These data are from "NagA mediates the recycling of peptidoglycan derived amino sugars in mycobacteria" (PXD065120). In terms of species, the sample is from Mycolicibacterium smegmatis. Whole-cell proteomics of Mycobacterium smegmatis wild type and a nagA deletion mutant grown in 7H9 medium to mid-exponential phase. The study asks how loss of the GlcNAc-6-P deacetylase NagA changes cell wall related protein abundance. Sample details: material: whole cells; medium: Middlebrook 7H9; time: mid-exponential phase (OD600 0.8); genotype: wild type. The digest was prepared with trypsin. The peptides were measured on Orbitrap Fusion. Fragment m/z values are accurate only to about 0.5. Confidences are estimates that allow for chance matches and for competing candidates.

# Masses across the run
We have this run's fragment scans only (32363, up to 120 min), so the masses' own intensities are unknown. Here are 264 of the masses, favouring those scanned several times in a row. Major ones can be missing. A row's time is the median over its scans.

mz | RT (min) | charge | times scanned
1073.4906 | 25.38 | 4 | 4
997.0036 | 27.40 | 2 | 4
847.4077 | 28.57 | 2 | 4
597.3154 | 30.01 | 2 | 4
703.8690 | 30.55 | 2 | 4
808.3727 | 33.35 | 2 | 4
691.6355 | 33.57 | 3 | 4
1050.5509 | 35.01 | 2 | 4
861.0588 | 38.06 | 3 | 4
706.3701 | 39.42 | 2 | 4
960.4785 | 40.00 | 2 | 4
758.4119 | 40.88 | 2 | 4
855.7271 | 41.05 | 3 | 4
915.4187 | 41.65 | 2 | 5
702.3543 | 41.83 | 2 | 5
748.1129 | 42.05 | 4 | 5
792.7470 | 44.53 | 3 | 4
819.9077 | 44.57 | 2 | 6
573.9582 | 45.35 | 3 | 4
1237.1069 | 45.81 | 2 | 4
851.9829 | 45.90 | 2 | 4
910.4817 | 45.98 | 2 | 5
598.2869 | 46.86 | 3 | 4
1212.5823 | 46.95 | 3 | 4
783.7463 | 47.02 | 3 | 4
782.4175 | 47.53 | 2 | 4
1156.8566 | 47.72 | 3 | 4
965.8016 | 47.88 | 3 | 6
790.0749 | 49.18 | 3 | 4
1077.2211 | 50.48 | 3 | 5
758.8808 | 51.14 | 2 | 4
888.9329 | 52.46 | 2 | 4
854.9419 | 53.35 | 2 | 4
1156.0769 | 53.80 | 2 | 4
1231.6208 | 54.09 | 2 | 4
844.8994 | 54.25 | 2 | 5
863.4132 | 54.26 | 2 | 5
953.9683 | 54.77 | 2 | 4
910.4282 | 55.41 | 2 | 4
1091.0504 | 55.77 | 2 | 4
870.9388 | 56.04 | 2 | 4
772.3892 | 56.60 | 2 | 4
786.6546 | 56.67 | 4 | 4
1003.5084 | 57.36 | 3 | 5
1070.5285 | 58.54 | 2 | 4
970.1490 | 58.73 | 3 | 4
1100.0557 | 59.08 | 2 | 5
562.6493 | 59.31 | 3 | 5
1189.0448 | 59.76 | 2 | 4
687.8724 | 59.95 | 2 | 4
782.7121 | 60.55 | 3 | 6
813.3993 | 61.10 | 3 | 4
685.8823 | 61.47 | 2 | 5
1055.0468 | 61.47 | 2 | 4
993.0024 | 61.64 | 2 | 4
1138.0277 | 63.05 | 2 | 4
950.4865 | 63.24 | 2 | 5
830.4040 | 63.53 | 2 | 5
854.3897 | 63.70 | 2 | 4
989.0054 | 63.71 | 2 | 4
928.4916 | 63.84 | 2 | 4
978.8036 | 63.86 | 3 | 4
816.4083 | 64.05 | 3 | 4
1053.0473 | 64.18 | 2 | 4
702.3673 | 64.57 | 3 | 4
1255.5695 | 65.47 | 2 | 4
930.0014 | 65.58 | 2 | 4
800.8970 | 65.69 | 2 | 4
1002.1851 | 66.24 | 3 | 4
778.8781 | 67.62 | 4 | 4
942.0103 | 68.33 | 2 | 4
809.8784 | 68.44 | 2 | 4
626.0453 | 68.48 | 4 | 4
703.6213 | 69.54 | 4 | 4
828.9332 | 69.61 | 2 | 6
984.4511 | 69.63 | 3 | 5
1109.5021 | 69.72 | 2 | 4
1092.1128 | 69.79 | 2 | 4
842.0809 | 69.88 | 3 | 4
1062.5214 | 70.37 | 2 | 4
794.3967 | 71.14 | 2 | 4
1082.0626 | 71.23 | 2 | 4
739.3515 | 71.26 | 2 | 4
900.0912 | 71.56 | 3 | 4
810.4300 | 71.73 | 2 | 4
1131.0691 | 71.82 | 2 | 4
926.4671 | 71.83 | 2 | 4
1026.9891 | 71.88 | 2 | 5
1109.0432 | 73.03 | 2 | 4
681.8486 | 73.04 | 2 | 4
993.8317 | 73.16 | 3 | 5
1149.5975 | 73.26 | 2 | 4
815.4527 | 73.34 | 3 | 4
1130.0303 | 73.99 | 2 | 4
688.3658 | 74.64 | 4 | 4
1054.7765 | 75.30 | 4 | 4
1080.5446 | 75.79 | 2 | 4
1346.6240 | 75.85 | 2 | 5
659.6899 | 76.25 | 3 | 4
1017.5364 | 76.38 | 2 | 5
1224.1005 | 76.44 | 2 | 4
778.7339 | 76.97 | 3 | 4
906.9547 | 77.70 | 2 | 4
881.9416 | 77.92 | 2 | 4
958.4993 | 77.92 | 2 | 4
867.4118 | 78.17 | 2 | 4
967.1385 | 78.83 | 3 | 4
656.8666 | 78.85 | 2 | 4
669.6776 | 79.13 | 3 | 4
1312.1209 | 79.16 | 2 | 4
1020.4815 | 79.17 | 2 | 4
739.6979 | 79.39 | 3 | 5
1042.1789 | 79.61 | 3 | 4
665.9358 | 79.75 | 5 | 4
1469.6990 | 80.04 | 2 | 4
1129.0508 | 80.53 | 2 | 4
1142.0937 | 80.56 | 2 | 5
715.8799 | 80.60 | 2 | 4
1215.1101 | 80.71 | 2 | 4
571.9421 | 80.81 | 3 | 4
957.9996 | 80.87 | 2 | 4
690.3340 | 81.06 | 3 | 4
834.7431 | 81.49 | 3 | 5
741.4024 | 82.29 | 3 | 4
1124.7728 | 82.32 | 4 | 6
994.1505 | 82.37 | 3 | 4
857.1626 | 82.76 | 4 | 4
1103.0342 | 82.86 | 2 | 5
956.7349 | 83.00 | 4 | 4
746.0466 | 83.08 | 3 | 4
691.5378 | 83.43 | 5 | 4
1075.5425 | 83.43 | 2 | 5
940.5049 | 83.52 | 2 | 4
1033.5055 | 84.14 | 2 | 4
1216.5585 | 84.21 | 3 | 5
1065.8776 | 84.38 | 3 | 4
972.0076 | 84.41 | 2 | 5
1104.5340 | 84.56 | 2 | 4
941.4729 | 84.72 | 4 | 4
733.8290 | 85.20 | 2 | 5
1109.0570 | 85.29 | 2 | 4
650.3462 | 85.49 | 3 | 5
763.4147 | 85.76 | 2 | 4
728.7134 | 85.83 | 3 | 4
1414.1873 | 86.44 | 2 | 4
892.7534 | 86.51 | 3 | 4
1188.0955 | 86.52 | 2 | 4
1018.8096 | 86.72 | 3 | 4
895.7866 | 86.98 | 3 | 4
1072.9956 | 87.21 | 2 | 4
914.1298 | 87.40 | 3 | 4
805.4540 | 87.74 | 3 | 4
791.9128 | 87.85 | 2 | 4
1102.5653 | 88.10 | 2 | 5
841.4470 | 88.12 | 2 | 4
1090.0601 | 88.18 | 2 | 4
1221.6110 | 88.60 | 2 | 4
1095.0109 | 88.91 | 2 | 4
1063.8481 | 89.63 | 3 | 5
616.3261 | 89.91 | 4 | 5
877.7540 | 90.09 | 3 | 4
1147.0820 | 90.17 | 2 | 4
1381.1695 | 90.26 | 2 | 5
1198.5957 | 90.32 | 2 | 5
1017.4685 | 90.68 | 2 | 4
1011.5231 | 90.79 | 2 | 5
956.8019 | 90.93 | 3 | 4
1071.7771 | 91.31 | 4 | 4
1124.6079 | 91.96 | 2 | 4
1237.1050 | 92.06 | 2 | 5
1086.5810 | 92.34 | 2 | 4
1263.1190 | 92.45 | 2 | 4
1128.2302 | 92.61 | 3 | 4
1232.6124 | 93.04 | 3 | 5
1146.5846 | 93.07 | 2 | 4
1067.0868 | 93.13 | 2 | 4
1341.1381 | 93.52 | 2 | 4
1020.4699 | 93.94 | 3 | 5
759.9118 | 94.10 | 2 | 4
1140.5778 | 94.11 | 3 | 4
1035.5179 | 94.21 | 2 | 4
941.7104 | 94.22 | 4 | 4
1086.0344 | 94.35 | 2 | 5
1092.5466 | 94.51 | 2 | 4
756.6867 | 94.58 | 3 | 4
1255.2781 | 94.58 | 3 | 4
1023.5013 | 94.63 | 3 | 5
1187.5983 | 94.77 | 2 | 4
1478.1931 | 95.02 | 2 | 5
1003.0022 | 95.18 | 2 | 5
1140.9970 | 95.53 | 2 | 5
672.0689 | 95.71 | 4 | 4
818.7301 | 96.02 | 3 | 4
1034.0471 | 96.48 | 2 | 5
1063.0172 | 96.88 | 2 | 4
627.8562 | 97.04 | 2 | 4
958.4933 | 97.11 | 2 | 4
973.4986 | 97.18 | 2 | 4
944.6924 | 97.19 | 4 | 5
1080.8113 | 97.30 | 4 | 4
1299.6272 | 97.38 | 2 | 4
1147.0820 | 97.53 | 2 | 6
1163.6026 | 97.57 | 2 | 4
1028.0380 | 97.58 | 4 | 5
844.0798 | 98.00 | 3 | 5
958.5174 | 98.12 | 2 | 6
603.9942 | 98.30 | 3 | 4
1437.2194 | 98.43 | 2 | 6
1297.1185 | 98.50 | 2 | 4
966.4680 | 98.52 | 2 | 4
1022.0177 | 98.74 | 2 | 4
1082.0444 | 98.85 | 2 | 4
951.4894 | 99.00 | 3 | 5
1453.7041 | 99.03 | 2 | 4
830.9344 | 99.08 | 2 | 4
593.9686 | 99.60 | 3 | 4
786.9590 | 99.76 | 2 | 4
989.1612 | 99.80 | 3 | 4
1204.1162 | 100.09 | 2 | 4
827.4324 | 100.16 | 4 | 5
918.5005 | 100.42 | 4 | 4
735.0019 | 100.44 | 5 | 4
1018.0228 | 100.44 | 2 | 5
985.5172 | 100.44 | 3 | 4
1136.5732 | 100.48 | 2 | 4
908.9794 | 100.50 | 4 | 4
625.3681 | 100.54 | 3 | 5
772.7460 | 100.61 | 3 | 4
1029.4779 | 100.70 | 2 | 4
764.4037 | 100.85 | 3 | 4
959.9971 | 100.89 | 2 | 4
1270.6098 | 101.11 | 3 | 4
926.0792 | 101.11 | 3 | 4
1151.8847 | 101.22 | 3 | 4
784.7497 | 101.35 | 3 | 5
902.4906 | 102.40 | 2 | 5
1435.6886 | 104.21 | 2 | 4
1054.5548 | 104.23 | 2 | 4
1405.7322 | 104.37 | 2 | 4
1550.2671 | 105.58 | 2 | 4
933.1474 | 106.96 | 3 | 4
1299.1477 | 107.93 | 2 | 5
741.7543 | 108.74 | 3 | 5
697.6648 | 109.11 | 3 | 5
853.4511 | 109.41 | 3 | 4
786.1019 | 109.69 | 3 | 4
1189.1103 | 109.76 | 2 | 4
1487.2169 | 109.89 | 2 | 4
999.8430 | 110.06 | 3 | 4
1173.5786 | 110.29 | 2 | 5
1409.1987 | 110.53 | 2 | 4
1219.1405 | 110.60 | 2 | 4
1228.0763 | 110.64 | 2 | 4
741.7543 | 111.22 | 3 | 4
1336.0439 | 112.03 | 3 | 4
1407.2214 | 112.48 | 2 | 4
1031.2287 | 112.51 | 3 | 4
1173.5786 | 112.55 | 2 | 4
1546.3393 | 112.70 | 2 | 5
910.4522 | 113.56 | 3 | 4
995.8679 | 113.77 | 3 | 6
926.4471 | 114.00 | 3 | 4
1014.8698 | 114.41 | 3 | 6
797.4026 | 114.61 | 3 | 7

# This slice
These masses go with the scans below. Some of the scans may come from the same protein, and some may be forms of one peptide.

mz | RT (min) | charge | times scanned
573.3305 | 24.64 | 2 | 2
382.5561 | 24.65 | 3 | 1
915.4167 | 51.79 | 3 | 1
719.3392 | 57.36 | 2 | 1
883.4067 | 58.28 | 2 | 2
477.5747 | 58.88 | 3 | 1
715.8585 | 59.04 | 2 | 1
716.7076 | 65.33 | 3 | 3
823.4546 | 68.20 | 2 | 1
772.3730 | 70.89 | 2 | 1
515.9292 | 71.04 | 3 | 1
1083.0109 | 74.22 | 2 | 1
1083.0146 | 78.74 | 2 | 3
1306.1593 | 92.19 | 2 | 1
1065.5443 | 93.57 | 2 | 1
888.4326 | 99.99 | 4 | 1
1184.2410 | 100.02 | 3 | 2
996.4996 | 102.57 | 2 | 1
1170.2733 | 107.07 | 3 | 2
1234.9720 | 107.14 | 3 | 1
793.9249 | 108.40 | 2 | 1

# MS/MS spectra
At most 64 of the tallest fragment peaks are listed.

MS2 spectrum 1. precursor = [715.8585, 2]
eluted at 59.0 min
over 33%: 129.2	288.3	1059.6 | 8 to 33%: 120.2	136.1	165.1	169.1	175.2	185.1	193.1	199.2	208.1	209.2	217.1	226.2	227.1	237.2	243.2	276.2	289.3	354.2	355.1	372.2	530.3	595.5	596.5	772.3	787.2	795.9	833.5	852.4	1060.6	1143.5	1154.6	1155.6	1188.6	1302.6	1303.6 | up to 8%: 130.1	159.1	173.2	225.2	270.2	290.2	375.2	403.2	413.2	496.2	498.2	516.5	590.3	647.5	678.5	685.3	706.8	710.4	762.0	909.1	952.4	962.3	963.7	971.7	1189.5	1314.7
Assigned peaks: 288.3: y2, 1059.6: y8, 1060.6: y8 M+1, 833.5: y6, 175.2: y1, 1302.6: y10, 372.2: b3, 1188.6: y9, 243.2: b2, 530.3: y8++, 355.1: b3-NH3, 226.2: b2-NH3, 354.2: b3-H2O, 1303.6: y10 M+1, 1143.5: b9, 516.5: y4, 270.2: y2-H2O, 647.5: y5, 225.2: b2-H2O, 159.1: W immonium, 1189.5: y9 M+1, 403.2: y3
Putative peptide: KNEPEWMLDIR
Confidence: 0.99

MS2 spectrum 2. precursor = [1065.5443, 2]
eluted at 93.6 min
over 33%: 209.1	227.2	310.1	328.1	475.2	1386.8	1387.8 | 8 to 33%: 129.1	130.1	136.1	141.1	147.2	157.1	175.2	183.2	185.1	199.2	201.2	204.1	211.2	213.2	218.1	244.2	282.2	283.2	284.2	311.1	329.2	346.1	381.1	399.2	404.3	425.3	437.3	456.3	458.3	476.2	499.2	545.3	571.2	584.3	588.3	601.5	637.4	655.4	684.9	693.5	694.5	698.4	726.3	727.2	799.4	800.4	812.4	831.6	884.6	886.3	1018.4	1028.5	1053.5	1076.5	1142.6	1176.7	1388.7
Assigned peaks: 328.1: b3-H2O, 227.2: b2-H2O, 1386.8: y13, 475.2: y5, 404.3: y4, 204.1: y2, 129.1: y1-H2O, 147.2: y1, 346.1: b3, 655.4: b6-H2O, 588.3: y6, 726.3: b7-H2O, 425.3: b4-H2O, 476.2: y5 M+1, 458.3: y5-NH3, 1176.7: y11
Putative peptide: (ac)-TTTPETAPLTQEETIASLGK
Confidence: 0.90

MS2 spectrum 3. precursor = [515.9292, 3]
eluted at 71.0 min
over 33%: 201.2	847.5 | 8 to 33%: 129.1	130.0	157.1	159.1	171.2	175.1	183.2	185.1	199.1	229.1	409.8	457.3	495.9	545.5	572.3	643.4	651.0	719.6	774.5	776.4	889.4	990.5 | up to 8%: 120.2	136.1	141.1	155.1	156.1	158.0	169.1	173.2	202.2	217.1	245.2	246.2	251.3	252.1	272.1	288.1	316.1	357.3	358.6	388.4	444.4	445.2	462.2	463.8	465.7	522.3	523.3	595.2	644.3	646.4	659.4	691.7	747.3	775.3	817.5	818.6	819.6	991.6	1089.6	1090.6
Assigned peaks: 201.2: a2, 990.5: y8, 643.4: y5, 159.1: W immonium, 774.5: y6, 889.4: y7, 130.0: y1-NH3, 457.3: y4 or b4, 495.9: y8++, 545.5: y9++ or b9++, 129.1: y1-H2O, 775.3: y6 M+1, 659.4: y11++, 991.6: y8 M+1, 445.2: y7++, 644.3: y5 M+1
Putative peptide: DIEVVTDMWGRPK
Confidence: 0.99

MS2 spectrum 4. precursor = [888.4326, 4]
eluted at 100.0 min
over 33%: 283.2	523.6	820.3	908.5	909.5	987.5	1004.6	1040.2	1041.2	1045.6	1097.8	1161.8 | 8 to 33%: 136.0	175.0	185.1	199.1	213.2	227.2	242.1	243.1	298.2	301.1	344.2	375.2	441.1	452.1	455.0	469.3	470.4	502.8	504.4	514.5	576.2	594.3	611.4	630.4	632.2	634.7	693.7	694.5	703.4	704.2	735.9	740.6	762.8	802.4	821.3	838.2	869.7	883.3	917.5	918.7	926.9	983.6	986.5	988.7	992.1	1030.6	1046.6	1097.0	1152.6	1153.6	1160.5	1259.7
Assigned peaks: 1040.2: y18++, 908.5: y8, 1045.6: y9, 909.5: y8 M+1, 523.6: y9++, 820.3: b8, 283.2: b3-H2O, 1004.6: b10, 987.5: b10-NH3, 762.8: y13++, 693.7: y18+++, 1046.6: y9 M+1, 1259.7: y11, 1097.0: y19++, 988.7: b10-NH3 M+1, 630.4: y11++, 375.2: y3, 175.0: y1, 301.1: b3, 455.0: y8++, 469.3: b5-H2O, 926.9: y16++, 986.5: b10-H2O, 1160.5: y10, 136.0: Y immonium, 632.2: b6-H2O, 344.2: a4, 821.3: b8 M+1, 504.4: y4
Putative peptide: EGNADYAVIALLQNPEDVDTYVDHPAHVELSR
Confidence: 0.99

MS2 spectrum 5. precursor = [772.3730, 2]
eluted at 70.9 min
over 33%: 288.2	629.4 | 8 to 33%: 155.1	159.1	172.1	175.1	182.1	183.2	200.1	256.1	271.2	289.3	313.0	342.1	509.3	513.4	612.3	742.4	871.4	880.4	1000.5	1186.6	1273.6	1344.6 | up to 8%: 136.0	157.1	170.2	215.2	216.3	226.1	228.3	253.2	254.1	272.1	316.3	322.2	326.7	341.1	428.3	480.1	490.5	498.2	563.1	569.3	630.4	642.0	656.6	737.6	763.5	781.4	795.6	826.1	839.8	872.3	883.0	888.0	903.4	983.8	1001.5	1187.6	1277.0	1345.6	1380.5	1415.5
Assigned peaks: 288.2: y2, 629.4: y5, 1000.5: y8, 871.4: y7, 742.4: y6, 200.1: b2, 175.1: y1, 1344.6: y11, 1273.6: y10, 1186.6: y9, 172.1: a2, 159.1: W immonium, 271.2: b3 or y2-NH3, 182.1: b2-H2O, 612.3: y5-NH3, 1001.5: y8 M+1, 341.1: b4-NH3, 630.4: y5 M+1, 254.1: b3-NH3, 253.2: b3-H2O, 872.3: y7 M+1, 1415.5: y12, 1345.6: y11 M+1, 157.1: y1-H2O, 1187.6: y9 M+1, 763.5: p-H2O++
Putative peptide: QAASWEELPEDIR
Confidence: 0.99

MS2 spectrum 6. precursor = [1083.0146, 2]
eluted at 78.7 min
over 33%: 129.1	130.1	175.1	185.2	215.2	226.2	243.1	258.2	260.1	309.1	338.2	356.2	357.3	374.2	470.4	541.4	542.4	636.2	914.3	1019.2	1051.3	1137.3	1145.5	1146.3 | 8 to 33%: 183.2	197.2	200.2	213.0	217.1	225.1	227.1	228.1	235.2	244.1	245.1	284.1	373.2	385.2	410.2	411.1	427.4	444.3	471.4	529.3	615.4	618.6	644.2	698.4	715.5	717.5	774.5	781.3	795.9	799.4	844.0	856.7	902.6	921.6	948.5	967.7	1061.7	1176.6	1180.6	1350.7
Assigned peaks: 470.4: b4, 129.1: y1-H2O, 226.2: b2, 374.2: y3, 636.2: y5, 356.2: y3-H2O or b3-NH3, 1019.2: y18++, 260.1: y2, 373.2: b3, 921.6: y8, 471.4: b4 M+1
Putative peptide: KPM(ox)PTWGSDLDGIDFDNIK
Confidence: 0.90

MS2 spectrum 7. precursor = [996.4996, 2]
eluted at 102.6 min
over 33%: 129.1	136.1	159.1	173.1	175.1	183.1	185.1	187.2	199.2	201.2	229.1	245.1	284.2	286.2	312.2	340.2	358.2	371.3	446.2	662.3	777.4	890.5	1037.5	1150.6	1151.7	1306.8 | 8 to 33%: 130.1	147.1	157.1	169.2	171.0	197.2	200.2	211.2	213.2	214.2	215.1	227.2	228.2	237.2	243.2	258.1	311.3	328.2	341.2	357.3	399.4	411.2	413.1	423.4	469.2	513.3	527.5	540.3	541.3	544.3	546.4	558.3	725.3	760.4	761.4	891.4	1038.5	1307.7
Assigned peaks: 1150.6: y10, 1037.5: y9, 446.2: y4, 175.1: y1, 1306.8: y12, 245.1: b2, 662.3: y6, 1151.7: y10 M+1, 890.5: y8, 358.2: b3, 777.4: y7, 340.2: b3-H2O, 157.1: y1-H2O, 540.3: b5-H2O, 469.2: b4-H2O, 725.3: b7-H2O, 544.3: y5-NH3, 760.4: y7-NH3, 891.4: y8 M+1, 1307.7: y12 M+1, 1038.5: y9 M+1, 558.3: b5
Putative peptide: EDLEAQGVIFLDTDSALR
Confidence: 0.99

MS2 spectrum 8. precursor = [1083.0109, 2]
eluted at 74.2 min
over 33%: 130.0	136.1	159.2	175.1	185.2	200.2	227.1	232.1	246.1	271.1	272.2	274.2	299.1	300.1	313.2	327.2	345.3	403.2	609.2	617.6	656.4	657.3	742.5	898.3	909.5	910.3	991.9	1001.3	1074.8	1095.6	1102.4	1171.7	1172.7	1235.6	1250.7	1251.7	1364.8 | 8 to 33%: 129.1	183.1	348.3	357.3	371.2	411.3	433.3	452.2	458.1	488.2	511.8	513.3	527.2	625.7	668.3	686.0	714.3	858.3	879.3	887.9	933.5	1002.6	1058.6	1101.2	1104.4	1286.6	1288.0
Relative to scan 5, the neutral mass is about 621.28 Da heavier. Shared peaks include that scan's b2. Moved by the same mass: scan 5's y2 to 909.5 (y7 here), y5 to 1250.7 (y10 here).
Assigned peaks: 159.2: W immonium, 1250.7: y10, 136.1: Y immonium, 1251.7: y10 M+1, 271.1: b3, 909.5: y7, 200.2: b2, 656.4: b6-NH3, 129.1: y1-H2O, 183.1: b2-NH3
Putative peptide: QAASWEELPEDIRNTYDK
Confidence: 0.60

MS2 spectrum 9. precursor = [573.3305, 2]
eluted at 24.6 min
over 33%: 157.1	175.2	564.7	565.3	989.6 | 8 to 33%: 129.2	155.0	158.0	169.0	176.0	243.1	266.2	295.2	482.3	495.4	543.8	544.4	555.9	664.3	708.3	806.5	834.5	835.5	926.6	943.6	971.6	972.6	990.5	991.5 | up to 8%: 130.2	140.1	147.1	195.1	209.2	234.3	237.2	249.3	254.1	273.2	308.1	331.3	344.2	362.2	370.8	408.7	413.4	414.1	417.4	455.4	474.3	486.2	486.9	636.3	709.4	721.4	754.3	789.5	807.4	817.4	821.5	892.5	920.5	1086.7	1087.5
Assigned peaks: 564.7: p-H2O++, 175.2: y1, 565.3: p-NH3++, 157.1: y1-H2O, 989.6: y9, 482.3: y4, 971.6: b9, 708.3: y6, 806.5: a8, 664.3: b6, 129.2: a1, 495.4: y9++, 295.2: y2-NH3, 834.5: b8, 892.5: y8, 237.2: b2-NH3, 721.4: b7, 254.1: b2, 308.1: b3-NH3, 821.5: y7, 817.4: b8-NH3, 709.4: y6 M+1
Putative peptide: RPALPEGIHR
Confidence: 0.99

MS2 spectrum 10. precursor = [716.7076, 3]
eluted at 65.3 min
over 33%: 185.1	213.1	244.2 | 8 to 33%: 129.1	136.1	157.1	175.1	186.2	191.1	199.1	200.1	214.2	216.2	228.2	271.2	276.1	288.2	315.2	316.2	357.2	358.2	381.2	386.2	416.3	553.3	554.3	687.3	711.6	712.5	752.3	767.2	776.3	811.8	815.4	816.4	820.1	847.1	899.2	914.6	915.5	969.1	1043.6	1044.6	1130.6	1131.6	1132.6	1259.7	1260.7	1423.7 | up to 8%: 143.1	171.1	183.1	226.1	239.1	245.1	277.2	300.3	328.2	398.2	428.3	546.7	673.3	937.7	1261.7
Assigned peaks: 185.1: a2, 213.1: b2, 175.1: y1, 553.3: y4, 815.4: y6, 416.3: y3, 1130.6: y9, 1131.6: y9 M+1, 1259.7: y10, 271.2: y2-NH3, 136.1: Y immonium, 914.6: y7, 288.2: y2, 554.3: y4 M+1, 847.1: y14++, 811.8: y13++, 1043.6: y8, 357.2: b4, 776.3: y12++, 157.1: y1-H2O, 1044.6: y8 M+1, 428.3: a5, 300.3: b3, 398.2: y3-H2O
Putative peptide: LVSGVAAQYESEVVYHQIR
Confidence: 0.99

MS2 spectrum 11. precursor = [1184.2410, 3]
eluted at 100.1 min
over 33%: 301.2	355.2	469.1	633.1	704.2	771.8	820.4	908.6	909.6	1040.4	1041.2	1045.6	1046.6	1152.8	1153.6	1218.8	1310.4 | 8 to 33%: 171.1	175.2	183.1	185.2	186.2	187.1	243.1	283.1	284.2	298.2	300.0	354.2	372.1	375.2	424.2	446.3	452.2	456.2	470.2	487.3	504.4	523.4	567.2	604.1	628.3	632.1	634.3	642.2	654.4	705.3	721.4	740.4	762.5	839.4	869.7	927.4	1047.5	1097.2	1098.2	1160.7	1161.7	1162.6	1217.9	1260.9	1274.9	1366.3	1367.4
The same neutral mass as scan 4, in a different charge state and at about the same time. Shared peaks include that scan's y8, y9, y9++, y10, y13++, y16++, y18++ and y19++.
Assigned peaks: 1040.4: y18++, 1045.6: y9, 820.4: b8, 908.6: y8, 1046.6: y9 M+1, 355.2: b4-NH3, 301.2: b3, 1217.9: y21++, 175.2: y1, 504.4: y4, 487.3: b5, 354.2: b4-H2O, 1097.2: y19++, 1160.7: y10, 283.1: b3-H2O, 762.5: y13++, 375.2: y3, 372.1: b4, 740.4: y6, 721.4: b7, 523.4: y9++, 869.7: y15++, 1366.3: y24++, 927.4: y16++
Putative peptide: EGNADYAVIALLQNPEDVDTYVDHPAHVELSR
Confidence: 0.99

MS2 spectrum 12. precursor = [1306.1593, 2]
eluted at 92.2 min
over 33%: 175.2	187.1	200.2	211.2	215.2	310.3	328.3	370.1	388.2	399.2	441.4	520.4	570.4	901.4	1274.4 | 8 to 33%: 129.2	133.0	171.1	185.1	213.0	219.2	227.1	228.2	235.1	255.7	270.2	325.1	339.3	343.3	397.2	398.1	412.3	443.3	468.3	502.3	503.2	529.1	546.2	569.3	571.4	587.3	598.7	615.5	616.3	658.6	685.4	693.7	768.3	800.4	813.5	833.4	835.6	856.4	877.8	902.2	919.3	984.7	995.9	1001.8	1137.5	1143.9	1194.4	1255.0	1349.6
Assigned peaks: 328.3: b3, 215.2: b2, 520.4: y4, 310.3: y2, 187.1: a2, 441.4: b4, 129.2: y1-H2O, 502.3: y4-H2O, 1137.5: y10, 813.5: a8
Putative peptide: TLIIVDEGAYVHYVEGC(cam)TAPIYK
Confidence: 0.90

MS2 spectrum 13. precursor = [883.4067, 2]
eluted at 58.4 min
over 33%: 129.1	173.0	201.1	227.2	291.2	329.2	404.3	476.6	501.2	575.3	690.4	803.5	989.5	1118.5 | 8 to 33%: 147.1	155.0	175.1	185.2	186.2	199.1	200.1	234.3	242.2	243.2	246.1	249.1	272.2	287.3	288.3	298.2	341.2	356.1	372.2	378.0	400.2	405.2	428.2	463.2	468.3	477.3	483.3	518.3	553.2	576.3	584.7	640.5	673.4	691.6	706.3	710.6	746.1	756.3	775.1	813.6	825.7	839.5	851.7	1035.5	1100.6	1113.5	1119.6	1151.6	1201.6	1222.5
Assigned peaks: 690.4: y7, 803.5: y8, 575.3: y6, 201.1: b2, 291.2: y3, 989.5: y9, 501.2: b6, 1118.5: y10, 173.0: a2, 129.1: y1-H2O, 329.2: b4, 404.3: y4, 147.1: y1, 1119.6: y10 M+1, 272.2: b3, 691.6: y7 M+1, 372.2: a5, 400.2: b5, 483.3: b6-H2O, 673.4: y7-NH3, 576.3: y6 M+1, 518.3: y5, 234.3: y2
Putative peptide: AEAGATM(ox)EWIDGNIGSK
Confidence: 0.99

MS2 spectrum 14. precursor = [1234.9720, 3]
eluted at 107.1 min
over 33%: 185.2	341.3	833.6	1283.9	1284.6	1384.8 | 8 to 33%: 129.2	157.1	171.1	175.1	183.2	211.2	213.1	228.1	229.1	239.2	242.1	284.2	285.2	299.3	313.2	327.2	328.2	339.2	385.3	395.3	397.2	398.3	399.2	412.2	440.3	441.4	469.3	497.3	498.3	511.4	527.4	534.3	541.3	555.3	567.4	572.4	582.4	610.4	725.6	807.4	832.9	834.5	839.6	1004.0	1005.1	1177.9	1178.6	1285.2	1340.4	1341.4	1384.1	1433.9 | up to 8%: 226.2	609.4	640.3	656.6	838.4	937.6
Assigned peaks: 1283.9: y23++, 341.3: b4, 185.2: b2, 1384.1: y25++ or b27++, 157.1: a2 or y1-H2O, 1177.9: y21++, 175.1: y1, 313.2: a4, 497.3: b6, 284.2: b3, 440.3: b5, 1004.0: y18++, 725.6: b8, 1340.4: y24++ or b26-NH3++, 807.4: y7, 541.3: y5-H2O, 582.4: a7, 610.4: b7, 171.1: b4++, 937.6: b10, 838.4: b9
Putative peptide: AIVGVGIDLVSIPDFAEQVDRPGTVFAETFTPGER
Confidence: 0.99

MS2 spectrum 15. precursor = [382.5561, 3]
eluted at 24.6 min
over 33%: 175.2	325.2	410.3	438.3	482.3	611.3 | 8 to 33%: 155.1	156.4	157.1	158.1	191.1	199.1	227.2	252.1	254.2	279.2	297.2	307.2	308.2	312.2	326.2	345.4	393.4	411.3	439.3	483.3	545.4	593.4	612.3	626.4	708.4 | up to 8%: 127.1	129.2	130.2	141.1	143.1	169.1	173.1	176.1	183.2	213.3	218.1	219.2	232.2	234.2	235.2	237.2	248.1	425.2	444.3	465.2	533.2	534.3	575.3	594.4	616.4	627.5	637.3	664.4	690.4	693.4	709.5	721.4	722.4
The same neutral mass as scan 9, in a different charge state and at about the same time. The peaks in common include scan 9's b2, b6, b7, y1, y4 and y6.
Assigned peaks: 438.3: b4, 325.2: b3, 410.3: a4, 175.2: y1, 482.3: y4, 611.3: y5, 439.3: b4 M+1, 312.2: y2, 708.4: y6, 254.2: b2, 297.2: a3, 483.3: y4 M+1, 612.3: y5 M+1, 307.2: b3-H2O, 593.4: y5-H2O, 425.2: y3, 709.5: y6 M+1, 129.2: a1, 721.4: b7, 664.4: b6, 690.4: y6-H2O
Putative peptide: RPALPEGIHR
Confidence: 0.99

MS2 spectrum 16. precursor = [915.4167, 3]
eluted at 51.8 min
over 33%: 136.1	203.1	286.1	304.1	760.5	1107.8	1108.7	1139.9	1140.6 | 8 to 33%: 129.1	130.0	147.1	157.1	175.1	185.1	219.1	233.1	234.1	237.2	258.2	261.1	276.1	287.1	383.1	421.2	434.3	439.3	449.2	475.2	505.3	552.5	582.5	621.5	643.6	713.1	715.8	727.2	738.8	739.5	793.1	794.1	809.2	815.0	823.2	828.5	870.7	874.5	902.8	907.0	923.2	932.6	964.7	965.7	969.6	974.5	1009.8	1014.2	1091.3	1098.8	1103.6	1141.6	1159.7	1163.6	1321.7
Assigned peaks: 1139.9: y20++, 304.1: b3, 286.1: b3-H2O, 760.5: y20+++, 136.1: Y immonium, 203.1: b2, 505.3: y5, 234.1: y2, 1009.8: y18++, 175.1: a2, 828.5: y8, 1091.3: y19++, 147.1: y1, 276.1: a3, 129.1: y1-H2O, 449.2: b4-H2O, 185.1: b2-H2O, 439.3: a4, 434.3: y4, 1321.7: b11-H2O
Putative peptide: SDTYPYVDIREDDVTM(ox)GHEATVSK
Confidence: 0.90

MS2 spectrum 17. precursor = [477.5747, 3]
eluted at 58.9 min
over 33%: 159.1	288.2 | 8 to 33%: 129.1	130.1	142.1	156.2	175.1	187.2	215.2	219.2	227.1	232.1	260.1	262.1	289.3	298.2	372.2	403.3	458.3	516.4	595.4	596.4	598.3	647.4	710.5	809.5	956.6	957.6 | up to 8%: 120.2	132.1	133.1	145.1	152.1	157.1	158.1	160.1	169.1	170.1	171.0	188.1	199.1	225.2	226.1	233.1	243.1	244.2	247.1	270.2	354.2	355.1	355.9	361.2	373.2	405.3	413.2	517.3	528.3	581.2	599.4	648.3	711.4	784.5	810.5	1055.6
The same neutral mass as scan 1, at another charge and at about the same time. The peaks in common include that scan's b2, b3, y1, y2, y3, y4 and y5.
Assigned peaks: 288.2: y2, 159.1: W immonium, 516.4: y4, 175.1: y1, 647.4: y5, 403.3: y3, 598.3: b5, 458.3: b7++, 372.2: b3, 215.2: a2, 599.4: b5 M+1, 270.2: y2-H2O, 784.5: b6, 225.2: b2-H2O, 648.3: y5 M+1, 158.1: y1-NH3, 517.3: y4 M+1, 354.2: b3-H2O, 243.1: b2
Putative peptide: KNEPEWMLDIR
Confidence: 0.99

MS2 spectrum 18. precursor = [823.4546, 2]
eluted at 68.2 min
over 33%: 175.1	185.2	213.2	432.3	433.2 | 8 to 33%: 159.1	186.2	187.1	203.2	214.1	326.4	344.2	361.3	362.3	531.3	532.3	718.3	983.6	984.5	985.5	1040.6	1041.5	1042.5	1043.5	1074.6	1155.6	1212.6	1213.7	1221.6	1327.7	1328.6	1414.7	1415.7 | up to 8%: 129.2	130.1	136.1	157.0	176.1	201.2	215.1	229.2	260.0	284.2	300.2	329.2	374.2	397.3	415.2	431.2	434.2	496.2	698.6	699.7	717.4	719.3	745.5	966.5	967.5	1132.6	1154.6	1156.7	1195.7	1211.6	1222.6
Assigned peaks: 185.2: a2, 213.2: b2, 175.1: y1, 326.4: b3, 1074.6: y11, 1221.6: y12, 717.4: y14++, 157.0: y1-H2O, 397.3: a4, 1222.6: y12 M+1
Putative peptide: VLLVFGGSQGAQSINR
Confidence: 0.90

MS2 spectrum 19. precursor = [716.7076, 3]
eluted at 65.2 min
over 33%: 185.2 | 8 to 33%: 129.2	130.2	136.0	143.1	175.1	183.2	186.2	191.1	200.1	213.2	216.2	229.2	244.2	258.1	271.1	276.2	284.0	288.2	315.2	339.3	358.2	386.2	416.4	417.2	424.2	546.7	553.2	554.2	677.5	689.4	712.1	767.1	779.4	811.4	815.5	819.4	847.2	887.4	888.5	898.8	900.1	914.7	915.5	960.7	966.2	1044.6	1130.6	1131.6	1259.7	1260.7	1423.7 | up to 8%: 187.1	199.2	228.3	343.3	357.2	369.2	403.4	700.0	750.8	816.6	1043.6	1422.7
The same precursor as scan 10 and at about the same time. The peaks in common include scan 10's y3, y6, y7, y8, y9, y10, y13++ and y14++.
Assigned peaks: 185.2: a2, 815.5: y6, 213.2: b2, 553.2: y4 or b11++, 1130.6: y9, 914.7: y7, 175.1: y1, 416.4: y3, 1259.7: y10, 288.2: y2, 1260.7: y10 M+1, 811.4: y13++, 712.1: y11++, 339.3: b4-H2O, 915.5: y7 M+1, 847.2: y14++, 136.0: Y immonium, 1043.6: y8, 816.6: y6 M+1, 1422.7: y11, 357.2: b4
Putative peptide: LVSGVAAQYESEVVYHQIR
Confidence: 0.99

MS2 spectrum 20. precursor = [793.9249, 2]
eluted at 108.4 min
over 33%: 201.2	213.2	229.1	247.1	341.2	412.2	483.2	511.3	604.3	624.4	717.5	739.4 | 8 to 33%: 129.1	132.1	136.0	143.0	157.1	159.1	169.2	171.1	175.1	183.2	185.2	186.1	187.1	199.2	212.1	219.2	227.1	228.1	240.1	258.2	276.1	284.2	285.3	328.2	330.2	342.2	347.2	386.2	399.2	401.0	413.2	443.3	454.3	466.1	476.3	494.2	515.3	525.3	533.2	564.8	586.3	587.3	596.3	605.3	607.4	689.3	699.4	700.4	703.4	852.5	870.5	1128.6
Assigned peaks: 229.1: y2-H2O, 247.1: y2, 717.5: b7, 604.3: b6, 533.2: b5, 159.1: b2, 258.2: b3, 586.3: b6-H2O, 132.1: y1, 515.3: b5-H2O, 386.2: b4, 870.5: y8, 700.4: b7-NH3, 689.3: a7, 605.3: b6 M+1, 699.4: b7-H2O, 1128.6: b11, 240.1: b3-H2O
Putative peptide: SAVQFALPENAVLDL
Confidence: 0.99

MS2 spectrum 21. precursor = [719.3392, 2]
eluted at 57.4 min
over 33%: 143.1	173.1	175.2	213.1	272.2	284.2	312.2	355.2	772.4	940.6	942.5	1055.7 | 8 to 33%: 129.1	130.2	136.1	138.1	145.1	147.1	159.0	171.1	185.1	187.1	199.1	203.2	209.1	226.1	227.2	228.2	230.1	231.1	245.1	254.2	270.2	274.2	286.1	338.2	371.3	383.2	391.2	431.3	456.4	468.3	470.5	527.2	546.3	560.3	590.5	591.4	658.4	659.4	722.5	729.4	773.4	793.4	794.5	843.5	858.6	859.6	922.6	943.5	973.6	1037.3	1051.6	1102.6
Assigned peaks: 272.2: b3, 143.1: a2, 175.2: y1, 355.2: y3-H2O, 171.1: b2, 722.5: y6, 383.2: b4-H2O, 922.6: y8, 254.2: b3-H2O, 274.2: y2, 793.4: y7
Putative peptide: GLTEDEAMAM(ox)VVR
Confidence: 0.90
Could also be: GLTEDEAM(ox)AMVVR 0.10
Localization is not certain.

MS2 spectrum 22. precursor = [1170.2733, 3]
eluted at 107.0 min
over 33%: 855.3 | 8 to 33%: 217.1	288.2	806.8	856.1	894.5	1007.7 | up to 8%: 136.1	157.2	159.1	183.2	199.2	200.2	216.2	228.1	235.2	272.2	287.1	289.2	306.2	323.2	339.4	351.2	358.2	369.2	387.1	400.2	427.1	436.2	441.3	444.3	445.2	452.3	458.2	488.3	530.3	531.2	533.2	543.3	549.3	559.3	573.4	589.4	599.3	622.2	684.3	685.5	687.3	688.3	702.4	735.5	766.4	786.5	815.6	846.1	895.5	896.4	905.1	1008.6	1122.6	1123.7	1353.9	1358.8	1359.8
Assigned peaks: 855.3: y15++, 288.2: b3-H2O, 894.5: y7, 806.8: y14++, 217.1: b2-H2O, 1007.7: y8, 306.2: b3, 1122.6: y9, 159.1: W immonium, 895.5: y7 M+1, 687.3: b7-H2O, 1123.7: y9 M+1, 1008.6: y8 M+1, 533.2: b5, 235.2: b2, 684.3: y5, 1358.8: y11, 136.1: Y immonium, 157.2: y1-H2O, 1359.8: y11 M+1
Putative peptide: FSALNTAVWSGGSFIYVPPGVHVDIPLQAYFR
Confidence: 0.90

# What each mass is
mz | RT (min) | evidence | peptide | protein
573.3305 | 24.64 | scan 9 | RPALPEGIHR | acpS
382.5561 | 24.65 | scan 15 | RPALPEGIHR | acpS
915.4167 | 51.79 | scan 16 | SDTYPYVDIREDDVTM(ox)GHEATVSK | sufB
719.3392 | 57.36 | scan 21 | GLTEDEAMAM(ox)VVR (site uncertain) | sufB
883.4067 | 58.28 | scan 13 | AEAGATM(ox)EWIDGNIGSK | sufB
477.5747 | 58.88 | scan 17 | KNEPEWMLDIR | sufB
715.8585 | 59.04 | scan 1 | KNEPEWMLDIR | sufB
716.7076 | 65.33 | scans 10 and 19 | LVSGVAAQYESEVVYHQIR | sufB
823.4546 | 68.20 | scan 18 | VLLVFGGSQGAQSINR | murG
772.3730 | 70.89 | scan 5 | QAASWEELPEDIR | sufB
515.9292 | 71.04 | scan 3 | DIEVVTDMWGRPK | acpS
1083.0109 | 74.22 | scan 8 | QAASWEELPEDIRNTYDK (uncertain) | sufB, if the peptide is right
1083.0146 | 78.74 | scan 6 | KPM(ox)PTWGSDLDGIDFDNIK | sufB
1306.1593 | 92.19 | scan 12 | TLIIVDEGAYVHYVEGC(cam)TAPIYK | sufB
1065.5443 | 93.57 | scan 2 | (ac)-TTTPETAPLTQEETIASLGK | sufB
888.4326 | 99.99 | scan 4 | EGNADYAVIALLQNPEDVDTYVDHPAHVELSR | Stress responsive A/B barrel domain protein (I7FA61)
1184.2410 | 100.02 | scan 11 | EGNADYAVIALLQNPEDVDTYVDHPAHVELSR | Stress responsive A/B barrel domain protein (I7FA61)
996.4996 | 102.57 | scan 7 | EDLEAQGVIFLDTDSALR | sufB
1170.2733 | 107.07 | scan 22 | FSALNTAVWSGGSFIYVPPGVHVDIPLQAYFR | sufB
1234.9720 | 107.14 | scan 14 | AIVGVGIDLVSIPDFAEQVDRPGTVFAETFTPGER | acpS
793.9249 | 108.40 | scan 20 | SAVQFALPENAVLDL | Stress responsive A/B barrel domain protein (I7FA61)

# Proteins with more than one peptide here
- Scans 1, 2, 5, 6, 7, 10, 12, 13, 16, 17, 19, 21 and 22: 11 peptides of FeS assembly protein SufB (sufB, A0QWZ9). These scans cover residues 2-21, 52-62, 72-90, 99-111, 127-163, 184-215, 227-249, 290-306, 398-421 and 434-446 of its 477 residues. Scan 8 may belong here too.
- Scans 3, 9, 14 and 15: 3 peptides of Holo-[acyl-carrier-protein] synthase (acpS, A0R1H6). These scans cover residues 2-36 and 72-94 of its 130 residues.
- Scans 4, 11 and 20: 2 peptides of Stress responsive A/B barrel domain protein (MSMEI_1964, I7FA61). These scans cover residues 49-80 and 91-105 of its 105 residues.